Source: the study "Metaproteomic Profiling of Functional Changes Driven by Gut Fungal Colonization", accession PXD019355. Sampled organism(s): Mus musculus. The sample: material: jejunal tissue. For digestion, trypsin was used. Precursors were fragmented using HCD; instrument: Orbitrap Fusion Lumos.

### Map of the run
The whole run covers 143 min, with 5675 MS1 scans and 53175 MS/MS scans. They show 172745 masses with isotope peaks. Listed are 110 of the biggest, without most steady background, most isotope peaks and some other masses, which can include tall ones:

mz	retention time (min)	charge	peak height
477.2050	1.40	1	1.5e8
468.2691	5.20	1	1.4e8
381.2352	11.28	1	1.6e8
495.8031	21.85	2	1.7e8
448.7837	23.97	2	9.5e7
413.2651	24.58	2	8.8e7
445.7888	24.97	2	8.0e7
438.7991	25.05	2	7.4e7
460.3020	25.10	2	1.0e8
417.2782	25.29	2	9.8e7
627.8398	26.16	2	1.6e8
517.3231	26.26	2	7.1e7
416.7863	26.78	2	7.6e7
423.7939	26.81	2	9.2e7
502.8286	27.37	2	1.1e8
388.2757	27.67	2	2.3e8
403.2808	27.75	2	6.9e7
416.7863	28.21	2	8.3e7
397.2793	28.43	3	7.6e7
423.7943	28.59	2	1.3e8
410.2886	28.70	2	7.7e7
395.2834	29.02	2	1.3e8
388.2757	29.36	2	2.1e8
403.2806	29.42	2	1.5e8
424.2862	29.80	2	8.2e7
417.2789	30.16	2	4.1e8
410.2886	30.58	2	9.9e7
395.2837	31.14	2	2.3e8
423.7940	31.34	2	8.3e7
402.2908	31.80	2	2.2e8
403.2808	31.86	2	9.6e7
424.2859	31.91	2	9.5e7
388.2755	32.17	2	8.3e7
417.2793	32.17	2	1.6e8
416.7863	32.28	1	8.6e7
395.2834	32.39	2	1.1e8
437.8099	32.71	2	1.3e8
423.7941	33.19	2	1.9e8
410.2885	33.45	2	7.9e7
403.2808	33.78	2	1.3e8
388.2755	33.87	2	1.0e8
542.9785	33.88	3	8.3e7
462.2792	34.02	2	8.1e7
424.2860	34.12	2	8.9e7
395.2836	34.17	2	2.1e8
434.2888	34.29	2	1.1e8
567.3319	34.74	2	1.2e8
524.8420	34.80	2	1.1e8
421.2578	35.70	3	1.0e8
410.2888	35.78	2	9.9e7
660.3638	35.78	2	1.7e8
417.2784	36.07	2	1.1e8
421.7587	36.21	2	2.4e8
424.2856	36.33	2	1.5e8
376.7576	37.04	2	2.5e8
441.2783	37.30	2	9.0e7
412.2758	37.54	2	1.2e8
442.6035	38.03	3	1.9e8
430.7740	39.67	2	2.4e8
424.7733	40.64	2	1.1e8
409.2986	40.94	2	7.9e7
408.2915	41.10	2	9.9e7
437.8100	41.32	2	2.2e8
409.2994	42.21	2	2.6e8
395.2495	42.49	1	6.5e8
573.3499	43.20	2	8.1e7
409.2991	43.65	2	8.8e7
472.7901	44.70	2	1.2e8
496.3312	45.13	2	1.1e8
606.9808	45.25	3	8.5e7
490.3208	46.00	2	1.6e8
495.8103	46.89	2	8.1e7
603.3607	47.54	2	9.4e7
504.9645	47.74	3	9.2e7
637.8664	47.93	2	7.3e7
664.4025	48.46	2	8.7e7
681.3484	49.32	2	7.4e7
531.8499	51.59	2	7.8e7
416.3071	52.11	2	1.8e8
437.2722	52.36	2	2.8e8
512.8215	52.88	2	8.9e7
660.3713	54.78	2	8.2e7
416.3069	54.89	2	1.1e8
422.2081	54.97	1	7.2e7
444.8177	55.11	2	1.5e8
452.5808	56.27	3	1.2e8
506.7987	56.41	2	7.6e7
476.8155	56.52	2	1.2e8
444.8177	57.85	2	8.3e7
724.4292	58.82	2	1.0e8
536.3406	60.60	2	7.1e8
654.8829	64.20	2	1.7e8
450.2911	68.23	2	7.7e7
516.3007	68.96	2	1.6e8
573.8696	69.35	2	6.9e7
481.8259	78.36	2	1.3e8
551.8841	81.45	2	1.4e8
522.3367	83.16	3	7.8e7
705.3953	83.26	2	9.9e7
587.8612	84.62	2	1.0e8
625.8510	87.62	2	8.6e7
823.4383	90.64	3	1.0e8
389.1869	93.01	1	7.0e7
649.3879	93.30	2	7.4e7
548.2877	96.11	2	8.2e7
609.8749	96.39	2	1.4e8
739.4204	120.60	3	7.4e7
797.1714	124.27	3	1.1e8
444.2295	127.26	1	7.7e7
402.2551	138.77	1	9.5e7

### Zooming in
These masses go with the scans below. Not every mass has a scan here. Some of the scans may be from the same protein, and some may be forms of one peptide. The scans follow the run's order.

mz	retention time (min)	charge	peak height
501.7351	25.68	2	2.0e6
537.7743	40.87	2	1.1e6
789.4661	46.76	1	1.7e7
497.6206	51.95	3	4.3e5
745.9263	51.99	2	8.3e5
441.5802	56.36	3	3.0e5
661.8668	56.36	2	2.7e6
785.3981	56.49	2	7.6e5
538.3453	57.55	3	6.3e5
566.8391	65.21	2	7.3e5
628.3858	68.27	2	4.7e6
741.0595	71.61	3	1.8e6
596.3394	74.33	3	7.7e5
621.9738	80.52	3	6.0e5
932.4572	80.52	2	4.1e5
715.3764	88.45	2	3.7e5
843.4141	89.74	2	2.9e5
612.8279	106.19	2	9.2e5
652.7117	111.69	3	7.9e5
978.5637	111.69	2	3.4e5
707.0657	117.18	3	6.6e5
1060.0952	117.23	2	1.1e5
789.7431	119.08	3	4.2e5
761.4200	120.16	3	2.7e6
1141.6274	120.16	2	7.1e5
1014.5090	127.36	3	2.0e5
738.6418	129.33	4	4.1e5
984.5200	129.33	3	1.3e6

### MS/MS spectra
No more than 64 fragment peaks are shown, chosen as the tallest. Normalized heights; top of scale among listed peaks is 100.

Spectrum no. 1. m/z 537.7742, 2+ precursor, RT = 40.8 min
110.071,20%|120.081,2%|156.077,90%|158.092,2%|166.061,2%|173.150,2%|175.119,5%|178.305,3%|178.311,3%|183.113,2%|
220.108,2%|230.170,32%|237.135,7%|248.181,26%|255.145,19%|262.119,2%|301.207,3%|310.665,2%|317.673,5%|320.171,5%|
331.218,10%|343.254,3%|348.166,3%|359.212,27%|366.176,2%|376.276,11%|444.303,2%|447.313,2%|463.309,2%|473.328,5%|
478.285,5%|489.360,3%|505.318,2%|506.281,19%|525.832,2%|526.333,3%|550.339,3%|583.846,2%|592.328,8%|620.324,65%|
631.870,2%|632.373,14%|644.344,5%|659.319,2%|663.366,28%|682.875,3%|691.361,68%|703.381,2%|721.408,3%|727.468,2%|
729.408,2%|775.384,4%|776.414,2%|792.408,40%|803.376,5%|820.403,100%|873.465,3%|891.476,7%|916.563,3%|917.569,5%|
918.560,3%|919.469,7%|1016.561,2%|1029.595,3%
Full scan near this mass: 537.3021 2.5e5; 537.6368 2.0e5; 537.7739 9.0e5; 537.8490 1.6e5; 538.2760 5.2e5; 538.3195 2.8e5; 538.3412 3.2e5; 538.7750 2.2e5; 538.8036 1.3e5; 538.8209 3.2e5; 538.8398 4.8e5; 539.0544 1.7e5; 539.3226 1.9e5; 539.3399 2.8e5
Peptide call: (tmt)-EFNAEVH (prob. 98%)
Peak labels:
immonium H 110.071
immonium F 120.081
y1 156.077
intact tag 230.170
y2-H2O 237.135
y2 255.145
internal-FN 262.119
a1 331.218
b1 359.212
y3-H2O 366.176
a2 478.285
b2 506.281
a3 592.328
b3 620.324
a4 663.366
b4 691.361
a5 792.408
b5-NH3 803.376
b5 820.403
a6 891.476
b6 919.469

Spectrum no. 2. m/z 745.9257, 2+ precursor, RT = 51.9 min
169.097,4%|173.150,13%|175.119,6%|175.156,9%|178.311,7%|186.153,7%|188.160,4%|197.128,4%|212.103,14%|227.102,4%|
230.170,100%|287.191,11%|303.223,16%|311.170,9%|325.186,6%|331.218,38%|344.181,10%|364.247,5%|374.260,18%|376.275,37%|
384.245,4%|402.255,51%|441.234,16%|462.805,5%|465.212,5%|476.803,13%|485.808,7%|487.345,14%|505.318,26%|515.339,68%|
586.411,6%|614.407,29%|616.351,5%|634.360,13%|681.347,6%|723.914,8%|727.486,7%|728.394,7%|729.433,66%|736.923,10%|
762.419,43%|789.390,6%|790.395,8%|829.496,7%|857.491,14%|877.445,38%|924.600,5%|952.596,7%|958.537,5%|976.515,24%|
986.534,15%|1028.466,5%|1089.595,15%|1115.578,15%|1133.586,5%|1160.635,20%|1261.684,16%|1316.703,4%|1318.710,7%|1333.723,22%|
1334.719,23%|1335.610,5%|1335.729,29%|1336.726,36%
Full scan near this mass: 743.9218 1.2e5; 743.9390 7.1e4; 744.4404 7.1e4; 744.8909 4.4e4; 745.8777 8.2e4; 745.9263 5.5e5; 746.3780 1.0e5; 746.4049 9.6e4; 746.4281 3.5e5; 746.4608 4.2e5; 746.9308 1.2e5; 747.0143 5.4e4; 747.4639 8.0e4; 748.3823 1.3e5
Peptide call: (tmt)-TALVDQEEK(tmt) (prob. 99%)
Peak labels:
intact tag 230.170
a1 303.223
b1 331.218
a2 374.260
y1 376.275
b2-H2O 384.245
b2 402.255
a3 487.345
y2 505.318
b3 515.339
a4 586.411
b4 614.407
y3-H2O 616.351
y3 634.360
b5 729.433
prec-H2O^2 736.923
y4 762.419
a6 829.496
b6 857.491
y5 877.445
a7 958.537
y6 976.515
b7 986.534
y7 1089.595
b8 1115.578
y8 1160.635

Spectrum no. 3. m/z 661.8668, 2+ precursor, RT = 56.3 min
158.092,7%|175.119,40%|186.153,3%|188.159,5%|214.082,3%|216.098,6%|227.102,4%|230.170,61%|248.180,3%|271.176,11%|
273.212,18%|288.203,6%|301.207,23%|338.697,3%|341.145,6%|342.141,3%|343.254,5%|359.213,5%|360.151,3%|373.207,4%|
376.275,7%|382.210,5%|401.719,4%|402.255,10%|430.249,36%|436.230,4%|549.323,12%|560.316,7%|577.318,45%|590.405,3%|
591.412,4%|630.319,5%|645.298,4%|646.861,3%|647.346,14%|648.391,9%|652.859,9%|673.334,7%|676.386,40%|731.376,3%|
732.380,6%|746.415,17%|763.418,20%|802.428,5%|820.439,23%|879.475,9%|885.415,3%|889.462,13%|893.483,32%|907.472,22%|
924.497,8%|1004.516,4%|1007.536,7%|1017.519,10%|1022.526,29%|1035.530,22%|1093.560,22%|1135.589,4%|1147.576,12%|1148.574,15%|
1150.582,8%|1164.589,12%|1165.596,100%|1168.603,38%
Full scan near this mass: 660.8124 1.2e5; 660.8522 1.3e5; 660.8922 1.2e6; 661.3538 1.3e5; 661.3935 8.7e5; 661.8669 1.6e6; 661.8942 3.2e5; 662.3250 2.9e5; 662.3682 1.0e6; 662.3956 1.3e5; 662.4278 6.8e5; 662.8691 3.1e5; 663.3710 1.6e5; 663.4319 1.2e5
Peptide call: (tmt)-AEFVSGSQLR (prob. 99%)
Peak labels:
y1-NH3 158.092
y1 175.119
internal-SQ 216.098
intact tag 230.170
y2-NH3 271.176
a1 273.212
y2 288.203
b1 301.207
internal-SGSQ 360.151
a2 402.255
b2 430.249
a3 549.323
y5 560.316
b3 577.318
y6-NH3 630.319
y6 647.346
a4 648.391
prec-H2O^2 652.859
b4 676.386
y7 746.415
b5 763.418
b6-H2O 802.428
b6 820.439
a7 879.475
b7-H2O 889.462
y8 893.483
b7 907.472
y9-H2O 1004.516
a8 1007.536
b8-H2O 1017.519
y9 1022.526
b8 1035.530

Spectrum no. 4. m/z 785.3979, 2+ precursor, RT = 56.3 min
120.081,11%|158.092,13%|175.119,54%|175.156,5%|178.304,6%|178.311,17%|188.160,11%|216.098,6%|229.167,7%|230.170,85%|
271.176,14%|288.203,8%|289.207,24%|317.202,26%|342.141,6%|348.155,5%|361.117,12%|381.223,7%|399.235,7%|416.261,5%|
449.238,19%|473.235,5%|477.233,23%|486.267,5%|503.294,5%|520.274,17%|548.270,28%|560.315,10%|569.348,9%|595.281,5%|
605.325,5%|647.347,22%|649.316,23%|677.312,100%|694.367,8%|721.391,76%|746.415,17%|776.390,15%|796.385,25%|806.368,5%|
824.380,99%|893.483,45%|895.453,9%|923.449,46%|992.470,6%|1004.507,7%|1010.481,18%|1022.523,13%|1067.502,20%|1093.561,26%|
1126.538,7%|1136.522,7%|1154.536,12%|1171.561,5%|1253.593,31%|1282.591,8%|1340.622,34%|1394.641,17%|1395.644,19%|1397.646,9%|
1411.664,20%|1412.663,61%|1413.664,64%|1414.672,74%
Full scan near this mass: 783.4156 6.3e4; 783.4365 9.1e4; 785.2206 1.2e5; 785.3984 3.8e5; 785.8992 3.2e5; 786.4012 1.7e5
Relative to scan 3, the neutral mass is about 247.06 Da heavier. Shared peaks include that scan's y1, y2, y5, y6, y7, y8 and y9. Moved by the same mass: scan 3's b1 to 548.270 (b3 here), b2 to 677.312 (b4 here), b3 to 824.380 (b5 here), b4 to 923.449 (b6 here), b5 to 1010.481 (b7 here).
Peptide call: (tmt)-SC(cam)AEFVSGSQLR (prob. 99%)
Peak labels:
immonium F 120.081
y1-NH3 158.092
y1 175.119
internal-SQ 216.098
intact tag 230.170
y2-NH3 271.176
y2 288.203
a1 289.207
b1 317.202
internal-AEF 348.155
internal-C(cam)AE 361.117
y3-NH3 399.235
y3 416.261
a2 449.238
b2 477.233
y4-NH3 486.267
y4 503.294
a3 520.274
b3 548.270
y5 560.315
y6 647.347
a4 649.316
b4 677.312
y7 746.415
prec-H2O^2 776.390
a5 796.385
b5-H2O 806.368
b5 824.380
y8 893.483
a6 895.453
b6 923.449
b7-H2O 992.470
y9-H2O 1004.507
b7 1010.481
y9 1022.523
b8 1067.502
y10 1093.561
a9 1126.538
b9-H2O 1136.522
b9 1154.536
y11 1253.593
b10 1282.591

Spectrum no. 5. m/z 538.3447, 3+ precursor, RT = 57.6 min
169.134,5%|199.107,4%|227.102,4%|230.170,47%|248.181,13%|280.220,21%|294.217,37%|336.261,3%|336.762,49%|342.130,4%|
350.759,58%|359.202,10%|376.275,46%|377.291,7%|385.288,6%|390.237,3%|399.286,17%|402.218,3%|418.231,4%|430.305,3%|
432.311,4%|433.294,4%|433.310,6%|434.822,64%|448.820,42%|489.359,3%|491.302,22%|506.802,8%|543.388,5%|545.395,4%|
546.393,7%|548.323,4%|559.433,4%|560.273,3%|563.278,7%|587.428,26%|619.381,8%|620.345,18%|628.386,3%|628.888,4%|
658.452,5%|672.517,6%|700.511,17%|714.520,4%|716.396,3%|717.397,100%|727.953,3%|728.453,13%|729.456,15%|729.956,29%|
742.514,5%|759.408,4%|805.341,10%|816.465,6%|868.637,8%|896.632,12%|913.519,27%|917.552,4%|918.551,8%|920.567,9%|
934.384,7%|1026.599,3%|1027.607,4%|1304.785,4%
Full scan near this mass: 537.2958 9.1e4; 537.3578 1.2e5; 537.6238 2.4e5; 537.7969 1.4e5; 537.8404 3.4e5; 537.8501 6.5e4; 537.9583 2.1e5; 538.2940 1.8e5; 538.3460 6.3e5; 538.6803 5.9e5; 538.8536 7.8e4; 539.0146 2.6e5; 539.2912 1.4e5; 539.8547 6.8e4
Peptide call: (tmt)-K(tmt)IPVPEDK(tmt) (prob. 99%)
Peak labels:
internal-PE-CO 199.107
internal-PE 227.102
intact tag 230.170
b1^2 294.217
internal-PED 342.130
b2^2 350.759
y4^2 359.202
y1 376.275
b3^2 399.286
b4^2 448.820
y2 491.302
a1 559.433
b1 587.428
b7^2 619.381
y3 620.345
a2 672.517
b2 700.511
y4 717.397
y5 816.465
a4 868.637
b4 896.632
y6 913.519
y7 1026.599
y7 isotope 1027.607

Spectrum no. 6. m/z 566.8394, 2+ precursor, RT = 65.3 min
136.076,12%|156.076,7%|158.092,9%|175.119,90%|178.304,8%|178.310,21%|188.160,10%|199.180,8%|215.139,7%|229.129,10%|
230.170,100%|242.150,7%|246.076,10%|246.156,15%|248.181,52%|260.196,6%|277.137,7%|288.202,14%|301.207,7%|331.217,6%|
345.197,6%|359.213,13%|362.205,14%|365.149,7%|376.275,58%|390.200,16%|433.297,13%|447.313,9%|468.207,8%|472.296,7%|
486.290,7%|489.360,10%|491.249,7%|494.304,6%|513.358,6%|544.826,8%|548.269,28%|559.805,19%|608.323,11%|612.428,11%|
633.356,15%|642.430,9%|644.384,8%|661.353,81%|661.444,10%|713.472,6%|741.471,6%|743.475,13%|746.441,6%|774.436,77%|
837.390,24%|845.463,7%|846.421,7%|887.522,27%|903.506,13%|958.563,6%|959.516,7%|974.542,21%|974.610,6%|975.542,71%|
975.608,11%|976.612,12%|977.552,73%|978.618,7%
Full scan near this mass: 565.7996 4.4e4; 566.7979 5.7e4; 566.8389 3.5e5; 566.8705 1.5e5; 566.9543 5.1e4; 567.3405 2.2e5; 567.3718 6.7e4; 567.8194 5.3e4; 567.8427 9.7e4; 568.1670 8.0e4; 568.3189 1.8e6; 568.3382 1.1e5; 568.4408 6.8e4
Peptide call: (tmt)-C(cam)TGLLLAR (prob. 99%)
Peak labels:
y1-NH3 158.092
y1 175.119
y2-NH3 229.129
intact tag 230.170
y2 246.156
a1 362.205
b1 390.200
b2 491.249
b3 548.269
a4 633.356
y6 642.430
b4 661.353
y7 743.475
a5 746.441
b5 774.436
b6 887.522
b7 958.563

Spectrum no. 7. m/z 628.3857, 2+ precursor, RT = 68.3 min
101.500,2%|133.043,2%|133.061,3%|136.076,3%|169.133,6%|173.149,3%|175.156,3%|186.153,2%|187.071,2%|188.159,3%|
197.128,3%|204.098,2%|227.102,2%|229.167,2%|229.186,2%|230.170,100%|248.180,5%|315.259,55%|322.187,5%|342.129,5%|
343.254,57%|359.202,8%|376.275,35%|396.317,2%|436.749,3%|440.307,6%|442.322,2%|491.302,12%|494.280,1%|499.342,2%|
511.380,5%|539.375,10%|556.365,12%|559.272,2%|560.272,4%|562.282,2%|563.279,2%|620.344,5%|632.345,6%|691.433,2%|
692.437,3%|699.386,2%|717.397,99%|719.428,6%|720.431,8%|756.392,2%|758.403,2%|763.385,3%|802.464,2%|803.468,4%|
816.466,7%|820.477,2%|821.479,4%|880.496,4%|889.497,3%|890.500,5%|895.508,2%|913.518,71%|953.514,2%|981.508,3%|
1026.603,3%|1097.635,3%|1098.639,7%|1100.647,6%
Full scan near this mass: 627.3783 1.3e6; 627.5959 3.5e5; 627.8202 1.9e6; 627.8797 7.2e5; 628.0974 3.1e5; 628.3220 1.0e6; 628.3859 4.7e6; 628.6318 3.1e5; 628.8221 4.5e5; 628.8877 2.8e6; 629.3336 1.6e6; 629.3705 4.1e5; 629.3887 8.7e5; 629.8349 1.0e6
Compared with scan 5, the neutral mass is about 357.26 Da lighter. Shared peaks include scan 5's y1, y2, y3, y4, y4^2, y5 and y6. Shifted by that mass: that scan's b2 to 343.254 (b1 here), b4 to 539.375 (b3 here).
Peptide call: (tmt)-IPVPEDK(tmt) (prob. 99%)
Peak labels:
internal-PV-CO 169.133
internal-PV 197.128
internal-PE 227.102
intact tag 230.170
a1 315.259
internal-PED 342.129
b1 343.254
y4^2 359.202
y1 376.275
b2 440.307
y2 491.302
a3 511.380
b3 539.375
y3 620.344
y4-H2O 699.386
y4 717.397
y5 816.466
b6 880.496
y6-H2O 895.508
y6 913.518

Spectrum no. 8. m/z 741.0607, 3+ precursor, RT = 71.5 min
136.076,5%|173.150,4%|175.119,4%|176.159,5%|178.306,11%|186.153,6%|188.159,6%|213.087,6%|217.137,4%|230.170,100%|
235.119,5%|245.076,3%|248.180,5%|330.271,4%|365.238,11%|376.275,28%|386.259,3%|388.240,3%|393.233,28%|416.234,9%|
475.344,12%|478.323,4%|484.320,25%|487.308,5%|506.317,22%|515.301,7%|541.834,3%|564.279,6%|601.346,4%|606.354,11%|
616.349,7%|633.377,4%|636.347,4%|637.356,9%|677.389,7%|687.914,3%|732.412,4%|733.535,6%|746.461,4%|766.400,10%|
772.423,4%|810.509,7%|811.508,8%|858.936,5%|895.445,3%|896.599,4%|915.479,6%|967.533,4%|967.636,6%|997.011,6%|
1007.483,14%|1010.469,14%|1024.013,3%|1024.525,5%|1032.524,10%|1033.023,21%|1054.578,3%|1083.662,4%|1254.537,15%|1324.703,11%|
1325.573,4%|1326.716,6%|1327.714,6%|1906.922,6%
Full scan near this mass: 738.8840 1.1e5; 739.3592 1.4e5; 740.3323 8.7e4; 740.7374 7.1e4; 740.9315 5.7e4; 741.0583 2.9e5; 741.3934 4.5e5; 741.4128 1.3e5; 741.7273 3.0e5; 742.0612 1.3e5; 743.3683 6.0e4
Peptide call: (tmt)-YLMEEDEDAYK(tmt)K(tmt) (prob. 99%)
Peak labels:
immonium Y 136.076
intact tag 230.170
a1 365.238
y1 376.275
b1 393.233
a2 478.323
y4^2 484.320
b2 506.317
y5^2 541.834
y6^2 606.354
b3 637.356
y2 733.535
b4 766.400
b5 895.445
y3 896.599
y4 967.636
b6 1010.469
b8 1254.537
b9 1325.573

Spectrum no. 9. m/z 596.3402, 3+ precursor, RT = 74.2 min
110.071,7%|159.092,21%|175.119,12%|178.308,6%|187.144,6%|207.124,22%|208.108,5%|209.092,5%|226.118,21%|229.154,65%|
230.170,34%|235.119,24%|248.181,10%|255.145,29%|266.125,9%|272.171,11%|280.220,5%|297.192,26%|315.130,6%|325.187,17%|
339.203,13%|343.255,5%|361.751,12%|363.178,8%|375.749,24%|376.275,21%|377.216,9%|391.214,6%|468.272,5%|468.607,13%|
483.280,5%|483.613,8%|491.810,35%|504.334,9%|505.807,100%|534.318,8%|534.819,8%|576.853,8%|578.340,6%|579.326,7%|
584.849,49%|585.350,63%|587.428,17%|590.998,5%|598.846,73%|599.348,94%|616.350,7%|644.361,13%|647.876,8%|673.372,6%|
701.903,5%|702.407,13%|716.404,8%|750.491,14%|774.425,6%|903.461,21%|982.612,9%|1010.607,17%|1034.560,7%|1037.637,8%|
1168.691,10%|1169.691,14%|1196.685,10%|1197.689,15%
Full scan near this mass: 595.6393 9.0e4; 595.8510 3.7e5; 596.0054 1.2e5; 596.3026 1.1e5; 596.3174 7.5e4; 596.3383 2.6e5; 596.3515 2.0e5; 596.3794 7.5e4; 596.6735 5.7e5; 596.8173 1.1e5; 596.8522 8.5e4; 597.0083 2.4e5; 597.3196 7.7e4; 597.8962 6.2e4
Peptide call: (tmt)-K(tmt)YPYWPHQPI (prob. 90%)
Peak labels:
immonium H 110.071
immonium W 159.092
y2 229.154
intact tag 230.170
y3-H2O 339.203
internal-PHQ 363.178
b2^2 375.749
b4^2 505.807
b1 587.428
b5^2 598.846
b5^2 isotope 599.348
b2 750.491
a4 982.612
b4 1010.607
a5 1168.691
a5 isotope 1169.691
b5 1196.685
b5 isotope 1197.689

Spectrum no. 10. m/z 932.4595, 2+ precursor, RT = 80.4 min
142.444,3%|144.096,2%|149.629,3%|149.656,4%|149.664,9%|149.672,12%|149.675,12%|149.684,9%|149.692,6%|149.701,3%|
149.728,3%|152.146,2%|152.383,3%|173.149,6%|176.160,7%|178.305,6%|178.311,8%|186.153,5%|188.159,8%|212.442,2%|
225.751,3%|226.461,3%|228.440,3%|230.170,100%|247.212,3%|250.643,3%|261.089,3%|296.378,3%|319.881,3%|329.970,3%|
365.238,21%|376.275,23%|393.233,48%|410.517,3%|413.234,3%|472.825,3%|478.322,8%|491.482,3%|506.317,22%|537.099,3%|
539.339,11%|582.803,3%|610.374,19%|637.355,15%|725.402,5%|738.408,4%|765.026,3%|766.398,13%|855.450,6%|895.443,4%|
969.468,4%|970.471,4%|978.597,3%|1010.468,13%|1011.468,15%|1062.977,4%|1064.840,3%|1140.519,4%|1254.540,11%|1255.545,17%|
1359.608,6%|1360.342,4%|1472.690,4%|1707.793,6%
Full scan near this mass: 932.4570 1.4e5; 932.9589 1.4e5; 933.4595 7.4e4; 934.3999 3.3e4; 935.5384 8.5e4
Relative to scan 8, this peptide measures about 357.26 Da lighter. The peaks in common include that scan's b1, b2, b3, b4, b5, b6, b8 and y1. Shifted by that mass: scan 8's y3 to 539.339 (y2 here), y4 to 610.374 (y3 here).
Peptide call: (tmt)-YLMEEDEDAYK(tmt) (prob. 99%)
Peak labels:
intact tag 230.170
a1 365.238
y1 376.275
b1 393.233
a2 478.322
b2 506.317
y2 539.339
y3 610.374
b3 637.355
y4 725.402
a4 738.408
b4 766.398
b5 895.443
y6 969.468
y6 isotope 970.471
b6 1010.468
b6 isotope 1011.468
b8 1254.540
b8 isotope 1255.545

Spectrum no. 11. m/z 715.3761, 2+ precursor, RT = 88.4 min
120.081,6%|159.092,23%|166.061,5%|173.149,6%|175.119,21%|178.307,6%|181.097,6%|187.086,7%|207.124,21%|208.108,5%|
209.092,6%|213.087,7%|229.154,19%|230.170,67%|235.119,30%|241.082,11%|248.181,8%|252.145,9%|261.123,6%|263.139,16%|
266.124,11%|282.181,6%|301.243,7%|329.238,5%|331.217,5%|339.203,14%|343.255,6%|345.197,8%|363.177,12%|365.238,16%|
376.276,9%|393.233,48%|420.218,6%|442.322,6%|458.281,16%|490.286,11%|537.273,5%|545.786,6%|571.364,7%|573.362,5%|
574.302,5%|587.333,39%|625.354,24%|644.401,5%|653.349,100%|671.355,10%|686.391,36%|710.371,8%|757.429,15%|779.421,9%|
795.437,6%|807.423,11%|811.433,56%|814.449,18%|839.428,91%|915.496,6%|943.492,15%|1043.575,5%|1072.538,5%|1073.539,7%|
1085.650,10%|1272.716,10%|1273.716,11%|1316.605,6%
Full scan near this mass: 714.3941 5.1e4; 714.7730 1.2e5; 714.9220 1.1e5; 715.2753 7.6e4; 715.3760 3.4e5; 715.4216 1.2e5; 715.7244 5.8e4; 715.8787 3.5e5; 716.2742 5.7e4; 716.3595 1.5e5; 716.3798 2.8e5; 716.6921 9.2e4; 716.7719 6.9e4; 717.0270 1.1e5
Compared with scan 9, the neutral mass is about 357.26 Da lighter. Shared peaks include scan 9's y2. Moved by the same mass: that scan's b2 to 393.233 (b1 here), b4 to 653.349 (b3 here), b5 to 839.428 (b4 here).
Peptide call: (tmt)-YPYWPHQPI (prob. 98%)
Peak labels:
immonium W 159.092
y2 229.154
intact tag 230.170
y3-H2O 339.203
internal-PHQ 363.177
a1 365.238
b1 393.233
b2 490.286
b6^2 537.273
y5-NH3 574.302
a3 625.354
b3 653.349
a4 811.433
b4 839.428
b6 1073.539

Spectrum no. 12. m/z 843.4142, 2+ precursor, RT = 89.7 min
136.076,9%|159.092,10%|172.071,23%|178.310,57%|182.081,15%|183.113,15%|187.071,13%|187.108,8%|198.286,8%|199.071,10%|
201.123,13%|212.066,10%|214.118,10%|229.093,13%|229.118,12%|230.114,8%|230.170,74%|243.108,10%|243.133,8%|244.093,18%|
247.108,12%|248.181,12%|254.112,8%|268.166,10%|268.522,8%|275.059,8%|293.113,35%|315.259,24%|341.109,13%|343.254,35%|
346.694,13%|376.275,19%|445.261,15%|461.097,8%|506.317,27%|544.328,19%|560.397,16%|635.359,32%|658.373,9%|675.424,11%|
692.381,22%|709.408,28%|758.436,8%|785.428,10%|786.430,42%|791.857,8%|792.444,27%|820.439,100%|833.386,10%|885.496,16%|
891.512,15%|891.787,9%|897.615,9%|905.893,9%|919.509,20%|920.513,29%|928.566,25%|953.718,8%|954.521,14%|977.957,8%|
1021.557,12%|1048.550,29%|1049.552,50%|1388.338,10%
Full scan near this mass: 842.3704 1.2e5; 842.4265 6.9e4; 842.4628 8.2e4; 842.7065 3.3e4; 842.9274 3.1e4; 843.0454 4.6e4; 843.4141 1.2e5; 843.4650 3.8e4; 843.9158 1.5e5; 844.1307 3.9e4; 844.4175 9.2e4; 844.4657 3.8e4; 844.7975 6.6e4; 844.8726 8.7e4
Peptide call: (tmt)-IYEGQVEVNGGEY (prob. 99%)
Peak labels:
immonium Y 136.076
y1 182.081
internal-NGG 229.093
intact tag 230.170
internal-GGE 244.093
y2-H2O 293.113
a1 315.259
b1 343.254
b2 506.317
b3 635.359
b4 692.381
a5 792.444
b5 820.439
a6 891.512
b6 919.509
b7 1048.550

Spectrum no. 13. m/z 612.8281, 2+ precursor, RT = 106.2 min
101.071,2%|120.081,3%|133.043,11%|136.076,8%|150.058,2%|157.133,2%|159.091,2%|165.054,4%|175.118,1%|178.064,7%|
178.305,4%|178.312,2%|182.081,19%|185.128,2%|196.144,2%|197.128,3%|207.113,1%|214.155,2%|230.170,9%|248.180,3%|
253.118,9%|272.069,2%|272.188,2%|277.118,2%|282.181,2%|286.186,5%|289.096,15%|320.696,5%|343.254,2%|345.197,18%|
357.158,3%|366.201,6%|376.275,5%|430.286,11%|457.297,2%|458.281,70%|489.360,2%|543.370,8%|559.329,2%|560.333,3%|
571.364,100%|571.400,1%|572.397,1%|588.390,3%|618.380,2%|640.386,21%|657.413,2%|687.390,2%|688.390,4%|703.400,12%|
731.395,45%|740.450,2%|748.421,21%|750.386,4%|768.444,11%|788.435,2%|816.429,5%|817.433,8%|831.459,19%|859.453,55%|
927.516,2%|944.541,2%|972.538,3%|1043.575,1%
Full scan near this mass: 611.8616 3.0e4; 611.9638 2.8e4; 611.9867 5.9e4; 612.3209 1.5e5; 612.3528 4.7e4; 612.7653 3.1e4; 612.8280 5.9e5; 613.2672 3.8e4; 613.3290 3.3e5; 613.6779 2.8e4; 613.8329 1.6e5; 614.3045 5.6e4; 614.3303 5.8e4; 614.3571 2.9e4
Peptide call: (tmt)-DIIC(cam)QIAY (prob. 99%)
Peak labels:
immonium Q 101.071
immonium C(cam) 133.043
immonium Y 136.076
internal-IA-CO 157.133
y1 182.081
internal-IA 185.128
intact tag 230.170
y2 253.118
internal-C(cam)Q 289.096
b1 345.197
y3 366.201
a2 430.286
b2 458.281
a3 543.370
b3 571.364
a4 703.400
b4 731.395
a5 831.459
b5 859.453
a6 944.541
b6 972.538
b7 1043.575

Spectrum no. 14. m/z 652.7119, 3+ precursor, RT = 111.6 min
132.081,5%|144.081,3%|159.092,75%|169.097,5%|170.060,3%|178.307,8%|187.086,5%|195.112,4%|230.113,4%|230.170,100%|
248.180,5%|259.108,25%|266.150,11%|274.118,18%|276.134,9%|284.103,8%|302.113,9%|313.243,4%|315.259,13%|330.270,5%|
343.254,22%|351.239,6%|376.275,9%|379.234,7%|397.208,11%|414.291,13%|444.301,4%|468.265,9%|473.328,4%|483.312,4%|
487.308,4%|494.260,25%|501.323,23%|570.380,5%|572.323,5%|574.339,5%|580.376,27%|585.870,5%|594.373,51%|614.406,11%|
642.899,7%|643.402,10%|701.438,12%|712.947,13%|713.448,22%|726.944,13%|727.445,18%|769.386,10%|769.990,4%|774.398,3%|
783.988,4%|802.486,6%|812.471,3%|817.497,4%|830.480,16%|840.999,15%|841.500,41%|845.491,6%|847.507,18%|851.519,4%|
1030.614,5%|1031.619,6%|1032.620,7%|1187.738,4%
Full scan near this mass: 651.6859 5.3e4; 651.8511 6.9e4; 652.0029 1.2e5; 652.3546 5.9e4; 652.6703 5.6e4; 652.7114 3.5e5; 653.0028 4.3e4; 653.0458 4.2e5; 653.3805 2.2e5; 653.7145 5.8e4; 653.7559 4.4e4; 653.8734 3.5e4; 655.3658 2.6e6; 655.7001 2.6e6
Peptide call: (tmt)-LASLSEK(tmt)PPAIDWA (prob. 99%)
Peak labels:
immonium W 159.092
intact tag 230.170
internal-PPA 266.150
y2 276.134
a1 315.259
b1 343.254
internal-PPAI 379.234
internal-PAID 397.208
b2 414.291
a3 473.328
b3-H2O 483.312
internal-PPAID 494.260
b3 501.323
internal-SEK(tmt) 574.339
b7^2 594.373
b4 614.406
b8^2 642.899
b8^2 isotope 643.402
b5 701.438
b10^2 726.944
b10^2 isotope 727.445
y7 769.386
a6 802.486
b6-H2O 812.471
b6 830.480
b12^2 840.999
b7 1187.738

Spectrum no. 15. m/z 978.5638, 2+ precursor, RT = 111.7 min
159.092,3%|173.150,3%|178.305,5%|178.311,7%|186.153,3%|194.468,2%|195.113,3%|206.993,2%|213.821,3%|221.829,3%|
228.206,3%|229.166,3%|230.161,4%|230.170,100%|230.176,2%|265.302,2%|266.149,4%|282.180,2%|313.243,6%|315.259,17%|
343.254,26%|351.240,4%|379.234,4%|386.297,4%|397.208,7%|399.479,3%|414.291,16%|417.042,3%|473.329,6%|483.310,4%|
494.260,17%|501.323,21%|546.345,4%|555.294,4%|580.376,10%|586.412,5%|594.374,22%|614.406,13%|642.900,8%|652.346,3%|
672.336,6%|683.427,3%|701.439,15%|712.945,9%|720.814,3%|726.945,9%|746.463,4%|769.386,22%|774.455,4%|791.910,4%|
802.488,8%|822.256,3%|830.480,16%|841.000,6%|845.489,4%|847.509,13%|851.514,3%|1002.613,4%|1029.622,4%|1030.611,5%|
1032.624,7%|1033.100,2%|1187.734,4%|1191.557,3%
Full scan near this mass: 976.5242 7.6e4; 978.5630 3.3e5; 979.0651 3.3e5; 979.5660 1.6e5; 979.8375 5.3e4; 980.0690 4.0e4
Same neutral mass as scan 14, at another charge and at about the same time. Shared peaks include that scan's b5, b6, b7, b7^2, b8^2, b10^2, b12^2 and y7.
Peptide call: (tmt)-LASLSEK(tmt)PPAIDWA (prob. 99%)
Peak labels:
immonium W 159.092
internal-PP 195.113
intact tag 230.170
internal-PPA 266.149
internal-PAI 282.180
a1 315.259
b1 343.254
internal-PPAI 379.234
a2 386.297
internal-PAID 397.208
b2 414.291
a3 473.329
b3-H2O 483.310
internal-PPAID 494.260
b3 501.323
a4 586.412
b7^2 594.374
b4 614.406
b8^2 642.900
y6 672.336
b5-H2O 683.427
b5 701.439
b10^2 726.945
y7 769.386
a6 802.488
b6 830.480
b12^2 841.000
b7 1187.734

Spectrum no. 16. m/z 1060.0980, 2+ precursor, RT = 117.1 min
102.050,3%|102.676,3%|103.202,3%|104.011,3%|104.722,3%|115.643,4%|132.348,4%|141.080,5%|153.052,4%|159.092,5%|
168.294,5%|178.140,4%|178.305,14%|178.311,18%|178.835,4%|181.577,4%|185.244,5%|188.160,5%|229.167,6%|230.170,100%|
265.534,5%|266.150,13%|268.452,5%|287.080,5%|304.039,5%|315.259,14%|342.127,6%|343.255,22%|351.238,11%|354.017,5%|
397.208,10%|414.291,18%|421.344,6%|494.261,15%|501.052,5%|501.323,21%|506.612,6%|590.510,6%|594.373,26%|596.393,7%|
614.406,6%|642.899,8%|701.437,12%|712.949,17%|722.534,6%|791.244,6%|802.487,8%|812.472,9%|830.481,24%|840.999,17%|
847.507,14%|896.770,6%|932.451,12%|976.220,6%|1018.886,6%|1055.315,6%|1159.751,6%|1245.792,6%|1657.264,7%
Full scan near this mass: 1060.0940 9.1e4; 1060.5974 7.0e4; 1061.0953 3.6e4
Against scan 14, this peptide measures about 163.07 Da heavier. The peaks in common include scan 14's b2, b3, b4, b5, b6, b7^2, b8^2 and b12^2. Shifted by that mass: that scan's y7 to 932.451 (y8 here).
Peptide call: (tmt)-LASLSEK(tmt)PPAIDWAY (prob. 99%)
Peak labels:
immonium W 159.092
intact tag 230.170
internal-PPA 266.150
a1 315.259
b1 343.255
internal-PAID 397.208
b2 414.291
internal-PPAID 494.261
b3 501.323
b7^2 594.373
b4-H2O 596.393
b4 614.406
b8^2 642.899
b5 701.437
a6 802.487
b6-H2O 812.472
b6 830.481
b12^2 840.999
y8 932.451

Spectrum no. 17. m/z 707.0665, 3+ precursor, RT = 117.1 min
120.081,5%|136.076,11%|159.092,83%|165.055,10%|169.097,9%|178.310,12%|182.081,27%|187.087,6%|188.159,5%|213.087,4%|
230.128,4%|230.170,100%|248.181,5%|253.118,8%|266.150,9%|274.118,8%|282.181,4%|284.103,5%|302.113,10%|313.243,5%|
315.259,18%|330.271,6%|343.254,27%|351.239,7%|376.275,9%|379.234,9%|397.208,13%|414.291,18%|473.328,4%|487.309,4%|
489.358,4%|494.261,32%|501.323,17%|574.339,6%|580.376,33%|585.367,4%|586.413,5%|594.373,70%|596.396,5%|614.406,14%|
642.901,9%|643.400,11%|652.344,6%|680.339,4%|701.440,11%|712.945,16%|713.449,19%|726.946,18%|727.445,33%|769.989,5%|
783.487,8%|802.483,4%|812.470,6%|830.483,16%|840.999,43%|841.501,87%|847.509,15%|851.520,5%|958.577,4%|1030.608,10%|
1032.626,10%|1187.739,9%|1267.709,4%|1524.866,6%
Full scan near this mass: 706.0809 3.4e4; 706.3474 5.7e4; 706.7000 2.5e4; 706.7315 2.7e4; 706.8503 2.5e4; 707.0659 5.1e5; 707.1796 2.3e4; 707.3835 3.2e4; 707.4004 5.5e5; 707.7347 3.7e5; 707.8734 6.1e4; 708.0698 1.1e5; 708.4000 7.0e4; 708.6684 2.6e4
Same neutral mass as scan 16, at another charge and at about the same time. Shared peaks include that scan's b2, b3, b4, b5, b6, b7^2, b8^2 and b12^2.
Peptide call: (tmt)-LASLSEK(tmt)PPAIDWAY (prob. 99%)
Peak labels:
immonium Y 136.076
immonium W 159.092
internal-PA 169.097
y1 182.081
intact tag 230.170
y2 253.118
internal-PPA 266.150
internal-DW-CO 274.118
internal-PAI 282.181
internal-DW 302.113
a1 315.259
b1 343.254
internal-PPAI 379.234
internal-PAID 397.208
b2 414.291
a3 473.328
internal-EK(tmt) 487.309
internal-PPAID 494.261
b3 501.323
internal-SEK(tmt) 574.339
b7-H2O^2 585.367
a4 586.413
b7^2 594.373
b4-H2O 596.396
b4 614.406
b8^2 642.901
b8^2 isotope 643.400
internal-PPAIDW 680.339
b5 701.440
b10^2 726.946
b11^2 783.487
a6 802.483
b6-H2O 812.470
b6 830.483
b12^2 840.999
b12^2 isotope 841.501
b7 1187.739

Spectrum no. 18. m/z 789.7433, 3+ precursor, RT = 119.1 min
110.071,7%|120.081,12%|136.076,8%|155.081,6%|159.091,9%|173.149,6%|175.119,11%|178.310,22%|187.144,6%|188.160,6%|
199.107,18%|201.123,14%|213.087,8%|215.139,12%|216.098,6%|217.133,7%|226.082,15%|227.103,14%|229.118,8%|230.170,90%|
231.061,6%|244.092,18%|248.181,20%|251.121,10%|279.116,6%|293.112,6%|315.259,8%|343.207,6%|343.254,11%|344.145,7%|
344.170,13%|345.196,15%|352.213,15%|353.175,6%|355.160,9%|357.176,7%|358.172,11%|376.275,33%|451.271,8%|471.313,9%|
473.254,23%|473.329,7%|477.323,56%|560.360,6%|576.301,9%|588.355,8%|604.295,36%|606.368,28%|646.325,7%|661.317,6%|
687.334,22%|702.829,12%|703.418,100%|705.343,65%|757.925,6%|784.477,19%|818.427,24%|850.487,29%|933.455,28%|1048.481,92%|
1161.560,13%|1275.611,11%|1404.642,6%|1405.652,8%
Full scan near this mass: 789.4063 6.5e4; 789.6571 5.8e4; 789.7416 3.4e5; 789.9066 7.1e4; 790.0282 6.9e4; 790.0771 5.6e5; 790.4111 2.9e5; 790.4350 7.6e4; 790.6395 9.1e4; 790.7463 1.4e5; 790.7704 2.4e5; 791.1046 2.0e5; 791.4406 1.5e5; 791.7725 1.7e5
Peptide call: (tmt)-DQMTIDDLNEIFPETK(tmt) (prob. 99%)
Peak labels:
immonium F 120.081
internal-TI-CO 187.144
internal-PE-CO 199.107
internal-ID-CO 201.123
internal-TI 215.139
internal-NE-CO 216.098
internal-NE-H2O 226.082
internal-PE 227.103
internal-ID 229.118
intact tag 230.170
internal-DD 231.061
internal-NE 244.092
y4-H2O^2 343.207
internal-IDD 344.145
b1 345.196
y4^2 352.213
internal-LNE 357.176
y1 376.275
b2 473.254
y2 477.323
a3 576.301
y3-H2O 588.355
b3 604.295
y3 606.368
b4-H2O 687.334
y4 703.418
b4 705.343
b5 818.427
y5 850.487
b6 933.455
b7 1048.481
b8 1161.560
b9 1275.611
b10 1404.642
b10 isotope 1405.652

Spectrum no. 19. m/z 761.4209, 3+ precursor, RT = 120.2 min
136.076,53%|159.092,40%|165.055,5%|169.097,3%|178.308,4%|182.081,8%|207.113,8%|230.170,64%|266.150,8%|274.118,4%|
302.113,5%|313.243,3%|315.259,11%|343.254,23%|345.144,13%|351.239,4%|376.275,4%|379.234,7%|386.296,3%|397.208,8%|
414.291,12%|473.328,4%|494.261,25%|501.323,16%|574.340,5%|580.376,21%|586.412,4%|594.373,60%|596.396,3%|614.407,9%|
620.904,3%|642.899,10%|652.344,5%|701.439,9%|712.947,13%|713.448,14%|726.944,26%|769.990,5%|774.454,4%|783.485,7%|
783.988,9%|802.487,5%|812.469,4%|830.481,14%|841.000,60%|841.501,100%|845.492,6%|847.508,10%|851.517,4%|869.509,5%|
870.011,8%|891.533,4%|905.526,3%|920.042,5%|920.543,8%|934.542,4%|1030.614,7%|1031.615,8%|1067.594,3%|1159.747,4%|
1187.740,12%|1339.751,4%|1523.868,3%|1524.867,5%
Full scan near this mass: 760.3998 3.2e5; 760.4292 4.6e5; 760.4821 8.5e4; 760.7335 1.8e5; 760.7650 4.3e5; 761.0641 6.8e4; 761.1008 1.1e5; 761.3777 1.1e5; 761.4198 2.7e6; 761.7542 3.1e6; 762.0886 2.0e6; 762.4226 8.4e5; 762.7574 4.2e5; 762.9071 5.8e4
Against scan 16, the neutral mass is about 163.06 Da heavier. Recurring here: that scan's b2, b3, b4, b5, b6, b7^2, b8^2 and b12^2.
Peptide call: (tmt)-LASLSEK(tmt)PPAIDWAYY (prob. 99%)
Peak labels:
immonium Y 136.076
immonium W 159.092
internal-PA 169.097
y1 182.081
intact tag 230.170
internal-PPA 266.150
internal-DW-CO 274.118
internal-DW 302.113
a1 315.259
b1 343.254
y2 345.144
internal-PPAI 379.234
a2 386.296
internal-PAID 397.208
b2 414.291
a3 473.328
internal-PPAID 494.261
b3 501.323
internal-SEK(tmt) 574.340
a4 586.412
b7^2 594.373
b4-H2O 596.396
b4 614.407
b8^2 642.899
b5 701.439
b10^2 726.944
b11^2 783.485
b11^2 isotope 783.988
a6 802.487
b6-H2O 812.469
b6 830.481
b12^2 841.000
b12^2 isotope 841.501
a7 1159.747
b7 1187.740

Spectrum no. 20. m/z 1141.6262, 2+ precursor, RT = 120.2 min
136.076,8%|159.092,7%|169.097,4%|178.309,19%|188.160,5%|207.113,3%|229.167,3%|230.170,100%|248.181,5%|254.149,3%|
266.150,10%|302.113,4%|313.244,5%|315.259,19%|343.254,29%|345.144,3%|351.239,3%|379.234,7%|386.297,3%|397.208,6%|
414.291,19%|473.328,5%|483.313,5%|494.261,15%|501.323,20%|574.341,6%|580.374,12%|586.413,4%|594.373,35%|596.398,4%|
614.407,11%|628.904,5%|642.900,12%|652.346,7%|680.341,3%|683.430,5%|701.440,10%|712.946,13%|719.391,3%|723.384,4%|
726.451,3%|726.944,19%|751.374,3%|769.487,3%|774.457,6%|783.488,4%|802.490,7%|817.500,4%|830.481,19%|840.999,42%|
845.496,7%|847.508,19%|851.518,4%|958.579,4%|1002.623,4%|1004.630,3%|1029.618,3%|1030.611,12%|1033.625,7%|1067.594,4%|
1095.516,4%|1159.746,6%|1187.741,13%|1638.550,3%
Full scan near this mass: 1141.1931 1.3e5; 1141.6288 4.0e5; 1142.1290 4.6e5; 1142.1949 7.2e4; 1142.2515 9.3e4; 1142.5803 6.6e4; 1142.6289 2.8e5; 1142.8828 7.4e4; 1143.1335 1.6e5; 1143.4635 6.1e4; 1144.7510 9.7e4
Same neutral mass as scan 19, at another charge and at about the same time. Recurring here: that scan's b5, b6, b7, b8^2, b10^2, b11^2, b12^2 and y2.
Peptide call: (tmt)-LASLSEK(tmt)PPAIDWAYY (prob. 99%)
Peak labels:
immonium Y 136.076
immonium W 159.092
internal-PA 169.097
intact tag 230.170
internal-PPA 266.150
internal-DW 302.113
a1 315.259
b1 343.254
y2 345.144
internal-PPAI 379.234
a2 386.297
internal-PAID 397.208
b2 414.291
a3 473.328
b3-H2O 483.313
internal-PPAID 494.261
b3 501.323
internal-SEK(tmt) 574.341
a4 586.413
b4-H2O 596.398
b4 614.407
b8^2 642.900
internal-PPAIDW 680.341
b5-H2O 683.430
b5 701.440
b10^2 726.944
b11^2 783.488
a6 802.490
b6 830.481
b12^2 840.999
y9 1095.516
a7 1159.746
b7 1187.741

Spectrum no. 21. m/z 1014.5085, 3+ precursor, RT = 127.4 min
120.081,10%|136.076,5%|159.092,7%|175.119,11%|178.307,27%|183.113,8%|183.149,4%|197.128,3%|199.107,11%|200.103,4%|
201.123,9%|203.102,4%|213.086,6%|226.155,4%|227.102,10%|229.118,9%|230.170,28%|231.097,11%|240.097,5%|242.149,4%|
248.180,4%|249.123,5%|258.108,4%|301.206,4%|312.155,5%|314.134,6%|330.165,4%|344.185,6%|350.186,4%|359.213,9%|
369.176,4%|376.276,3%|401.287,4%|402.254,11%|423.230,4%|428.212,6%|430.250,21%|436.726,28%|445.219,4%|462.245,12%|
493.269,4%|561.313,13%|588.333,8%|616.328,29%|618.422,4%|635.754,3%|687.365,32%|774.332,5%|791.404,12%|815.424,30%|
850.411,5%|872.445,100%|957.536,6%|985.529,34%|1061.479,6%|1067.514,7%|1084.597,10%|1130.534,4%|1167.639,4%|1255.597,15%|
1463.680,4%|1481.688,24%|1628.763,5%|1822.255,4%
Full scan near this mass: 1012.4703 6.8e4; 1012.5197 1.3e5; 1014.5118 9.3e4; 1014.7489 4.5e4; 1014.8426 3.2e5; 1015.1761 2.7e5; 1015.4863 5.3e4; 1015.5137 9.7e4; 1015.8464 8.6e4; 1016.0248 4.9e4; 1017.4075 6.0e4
Peptide call: (tmt)-EAWAQGLVTEVFPESTFETEVWTR (prob. 99%)
Peak labels:
immonium F 120.081
immonium W 159.092
y1 175.119
internal-VT-H2O 183.113
internal-PE-CO 199.107
internal-AQ 200.103
internal-VT 201.123
internal-TE-CO 203.102
internal-TE-H2O 213.086
internal-PE 227.102
internal-EV 229.118
intact tag 230.170
internal-TE 231.097
internal-TF 249.123
internal-VTE-H2O 312.155
internal-PES 314.134
internal-VTE 330.165
b1 359.213
a2 402.254
b2 430.250
y3-NH3 445.219
y3 462.245
y4 561.313
a3 588.333
b3 616.328
b4 687.365
y6 791.404
b5 815.424
b6 872.445
a7 957.536
b7 985.529
y8 1067.514
b8 1084.597
b9-H2O 1167.639
y10 1255.597
y12-H2O 1463.680
y12 1481.688
y13 1628.763

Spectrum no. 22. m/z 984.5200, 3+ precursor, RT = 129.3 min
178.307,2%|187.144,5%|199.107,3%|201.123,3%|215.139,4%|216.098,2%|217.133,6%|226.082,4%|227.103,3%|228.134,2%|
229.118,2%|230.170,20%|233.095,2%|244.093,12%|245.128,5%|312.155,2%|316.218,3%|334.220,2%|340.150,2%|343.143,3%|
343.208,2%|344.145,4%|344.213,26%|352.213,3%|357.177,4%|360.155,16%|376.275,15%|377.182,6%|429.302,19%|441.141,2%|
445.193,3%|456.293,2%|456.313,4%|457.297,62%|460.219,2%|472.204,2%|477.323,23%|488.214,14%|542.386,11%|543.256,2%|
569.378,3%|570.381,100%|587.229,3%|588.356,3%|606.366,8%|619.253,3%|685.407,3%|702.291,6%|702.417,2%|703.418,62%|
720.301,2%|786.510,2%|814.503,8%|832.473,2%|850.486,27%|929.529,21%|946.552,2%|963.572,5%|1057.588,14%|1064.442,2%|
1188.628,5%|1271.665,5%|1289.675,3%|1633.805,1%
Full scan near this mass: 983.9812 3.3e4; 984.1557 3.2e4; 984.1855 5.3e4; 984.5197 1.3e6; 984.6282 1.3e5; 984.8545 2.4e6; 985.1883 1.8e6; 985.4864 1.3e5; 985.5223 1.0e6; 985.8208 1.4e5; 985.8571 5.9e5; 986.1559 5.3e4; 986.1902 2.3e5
Compared with scan 18, the neutral mass is about 584.33 Da heavier. Shared peaks include that scan's y1, y2, y3, y4, y4^2 and y5. Shifted by that mass: that scan's b1 to 929.529 (b6 here), b2 to 1057.588 (b7 here), b3 to 1188.628 (b8 here), b4 to 1289.675 (b9 here).
Peptide call: (tmt)-NIIPFDQMTIDDLNEIFPETK(tmt) (prob. 99%)
Peak labels:
internal-TI-CO 187.144
internal-PE-CO 199.107
internal-ID-CO 201.123
internal-TI 215.139
internal-DQ-CO 216.098
internal-PF-CO 217.133
internal-PE 227.103
internal-LN 228.134
internal-ID 229.118
intact tag 230.170
internal-MT 233.095
internal-DQ 244.093
internal-PF 245.128
a1 316.218
y4-H2O^2 343.208
internal-IDD 344.145
b1 344.213
y4^2 352.213
internal-LNE 357.177
internal-PFD 360.155
y1 376.275
a2 429.302
internal-TIDD 445.193
b2 457.297
internal-DLNE 472.204
y2 477.323
internal-PFDQ 488.214
a3 542.386
b3 570.381
y3-H2O 588.356
y3 606.366
internal-PFDQM 619.253
y4-H2O 685.407
y4 703.418
internal-PFDQMT 720.301
a5 786.510
b5 814.503
y5-H2O 832.473
y5 850.486
b6 929.529
y6-NH3 946.552
y6 963.572
b7 1057.588
b8 1188.628
b9-H2O 1271.665
b9 1289.675

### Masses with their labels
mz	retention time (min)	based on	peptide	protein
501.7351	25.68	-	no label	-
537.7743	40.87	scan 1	(tmt)-EFNAEVH	Rpl5
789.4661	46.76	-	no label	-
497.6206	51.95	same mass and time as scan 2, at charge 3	(tmt)-TALVDQEEK(tmt)	Atp5pd
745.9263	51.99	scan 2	(tmt)-TALVDQEEK(tmt)	Atp5pd
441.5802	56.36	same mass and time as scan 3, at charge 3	(tmt)-AEFVSGSQLR	Atp5pd
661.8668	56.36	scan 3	(tmt)-AEFVSGSQLR	Atp5pd
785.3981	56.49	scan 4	(tmt)-SC(cam)AEFVSGSQLR	Atp5pd
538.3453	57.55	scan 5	(tmt)-K(tmt)IPVPEDK(tmt)	Atp5pd
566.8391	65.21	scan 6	(tmt)-C(cam)TGLLLAR	Rpl5
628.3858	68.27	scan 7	(tmt)-IPVPEDK(tmt)	Atp5pd
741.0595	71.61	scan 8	(tmt)-YLMEEDEDAYK(tmt)K(tmt)	Rpl5
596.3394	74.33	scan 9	(tmt)-K(tmt)YPYWPHQPI	Atp5pd
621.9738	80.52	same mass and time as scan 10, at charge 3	(tmt)-YLMEEDEDAYK(tmt)	Rpl5
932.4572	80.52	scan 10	(tmt)-YLMEEDEDAYK(tmt)	Rpl5
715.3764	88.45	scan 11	(tmt)-YPYWPHQPI	Atp5pd
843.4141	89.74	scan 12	(tmt)-IYEGQVEVNGGEY	Rpl5
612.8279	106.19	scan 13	(tmt)-DIIC(cam)QIAY	Rpl5
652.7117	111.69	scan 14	(tmt)-LASLSEK(tmt)PPAIDWA	Atp5pd
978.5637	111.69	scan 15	(tmt)-LASLSEK(tmt)PPAIDWA	Atp5pd
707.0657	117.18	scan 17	(tmt)-LASLSEK(tmt)PPAIDWAY	Atp5pd
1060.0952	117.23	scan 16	(tmt)-LASLSEK(tmt)PPAIDWAY	Atp5pd
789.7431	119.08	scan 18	(tmt)-DQMTIDDLNEIFPETK(tmt)	Atp5pd
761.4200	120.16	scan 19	(tmt)-LASLSEK(tmt)PPAIDWAYY	Atp5pd
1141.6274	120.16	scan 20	(tmt)-LASLSEK(tmt)PPAIDWAYY	Atp5pd
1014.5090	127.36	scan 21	(tmt)-EAWAQGLVTEVFPESTFETEVWTR	Eci2 (or a close relative)
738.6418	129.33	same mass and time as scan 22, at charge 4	(tmt)-NIIPFDQMTIDDLNEIFPETK(tmt)	Atp5pd
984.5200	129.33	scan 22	(tmt)-NIIPFDQMTIDDLNEIFPETK(tmt)	Atp5pd

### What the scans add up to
- Scans 1, 6, 8, 10, 12 and 13: 6 peptides of Large ribosomal subunit protein uL18 (Rpl5, P47962). These scans cover residues 59-66, 100-107, 118-130, 189-195 and 210-221 of its 297 residues.
- Scans 2, 3, 4, 5, 7, 9, 11, 14, 15, 16, 17, 18, 19, 20 and 22: 12 peptides of ATP synthase peripheral stalk subunit d, mitochondrial (Atp5pd, Q9DCX2). These scans cover residues 42-57, 78-85, 87-95, 100-111, 124-144 and 149-158 of its 161 residues.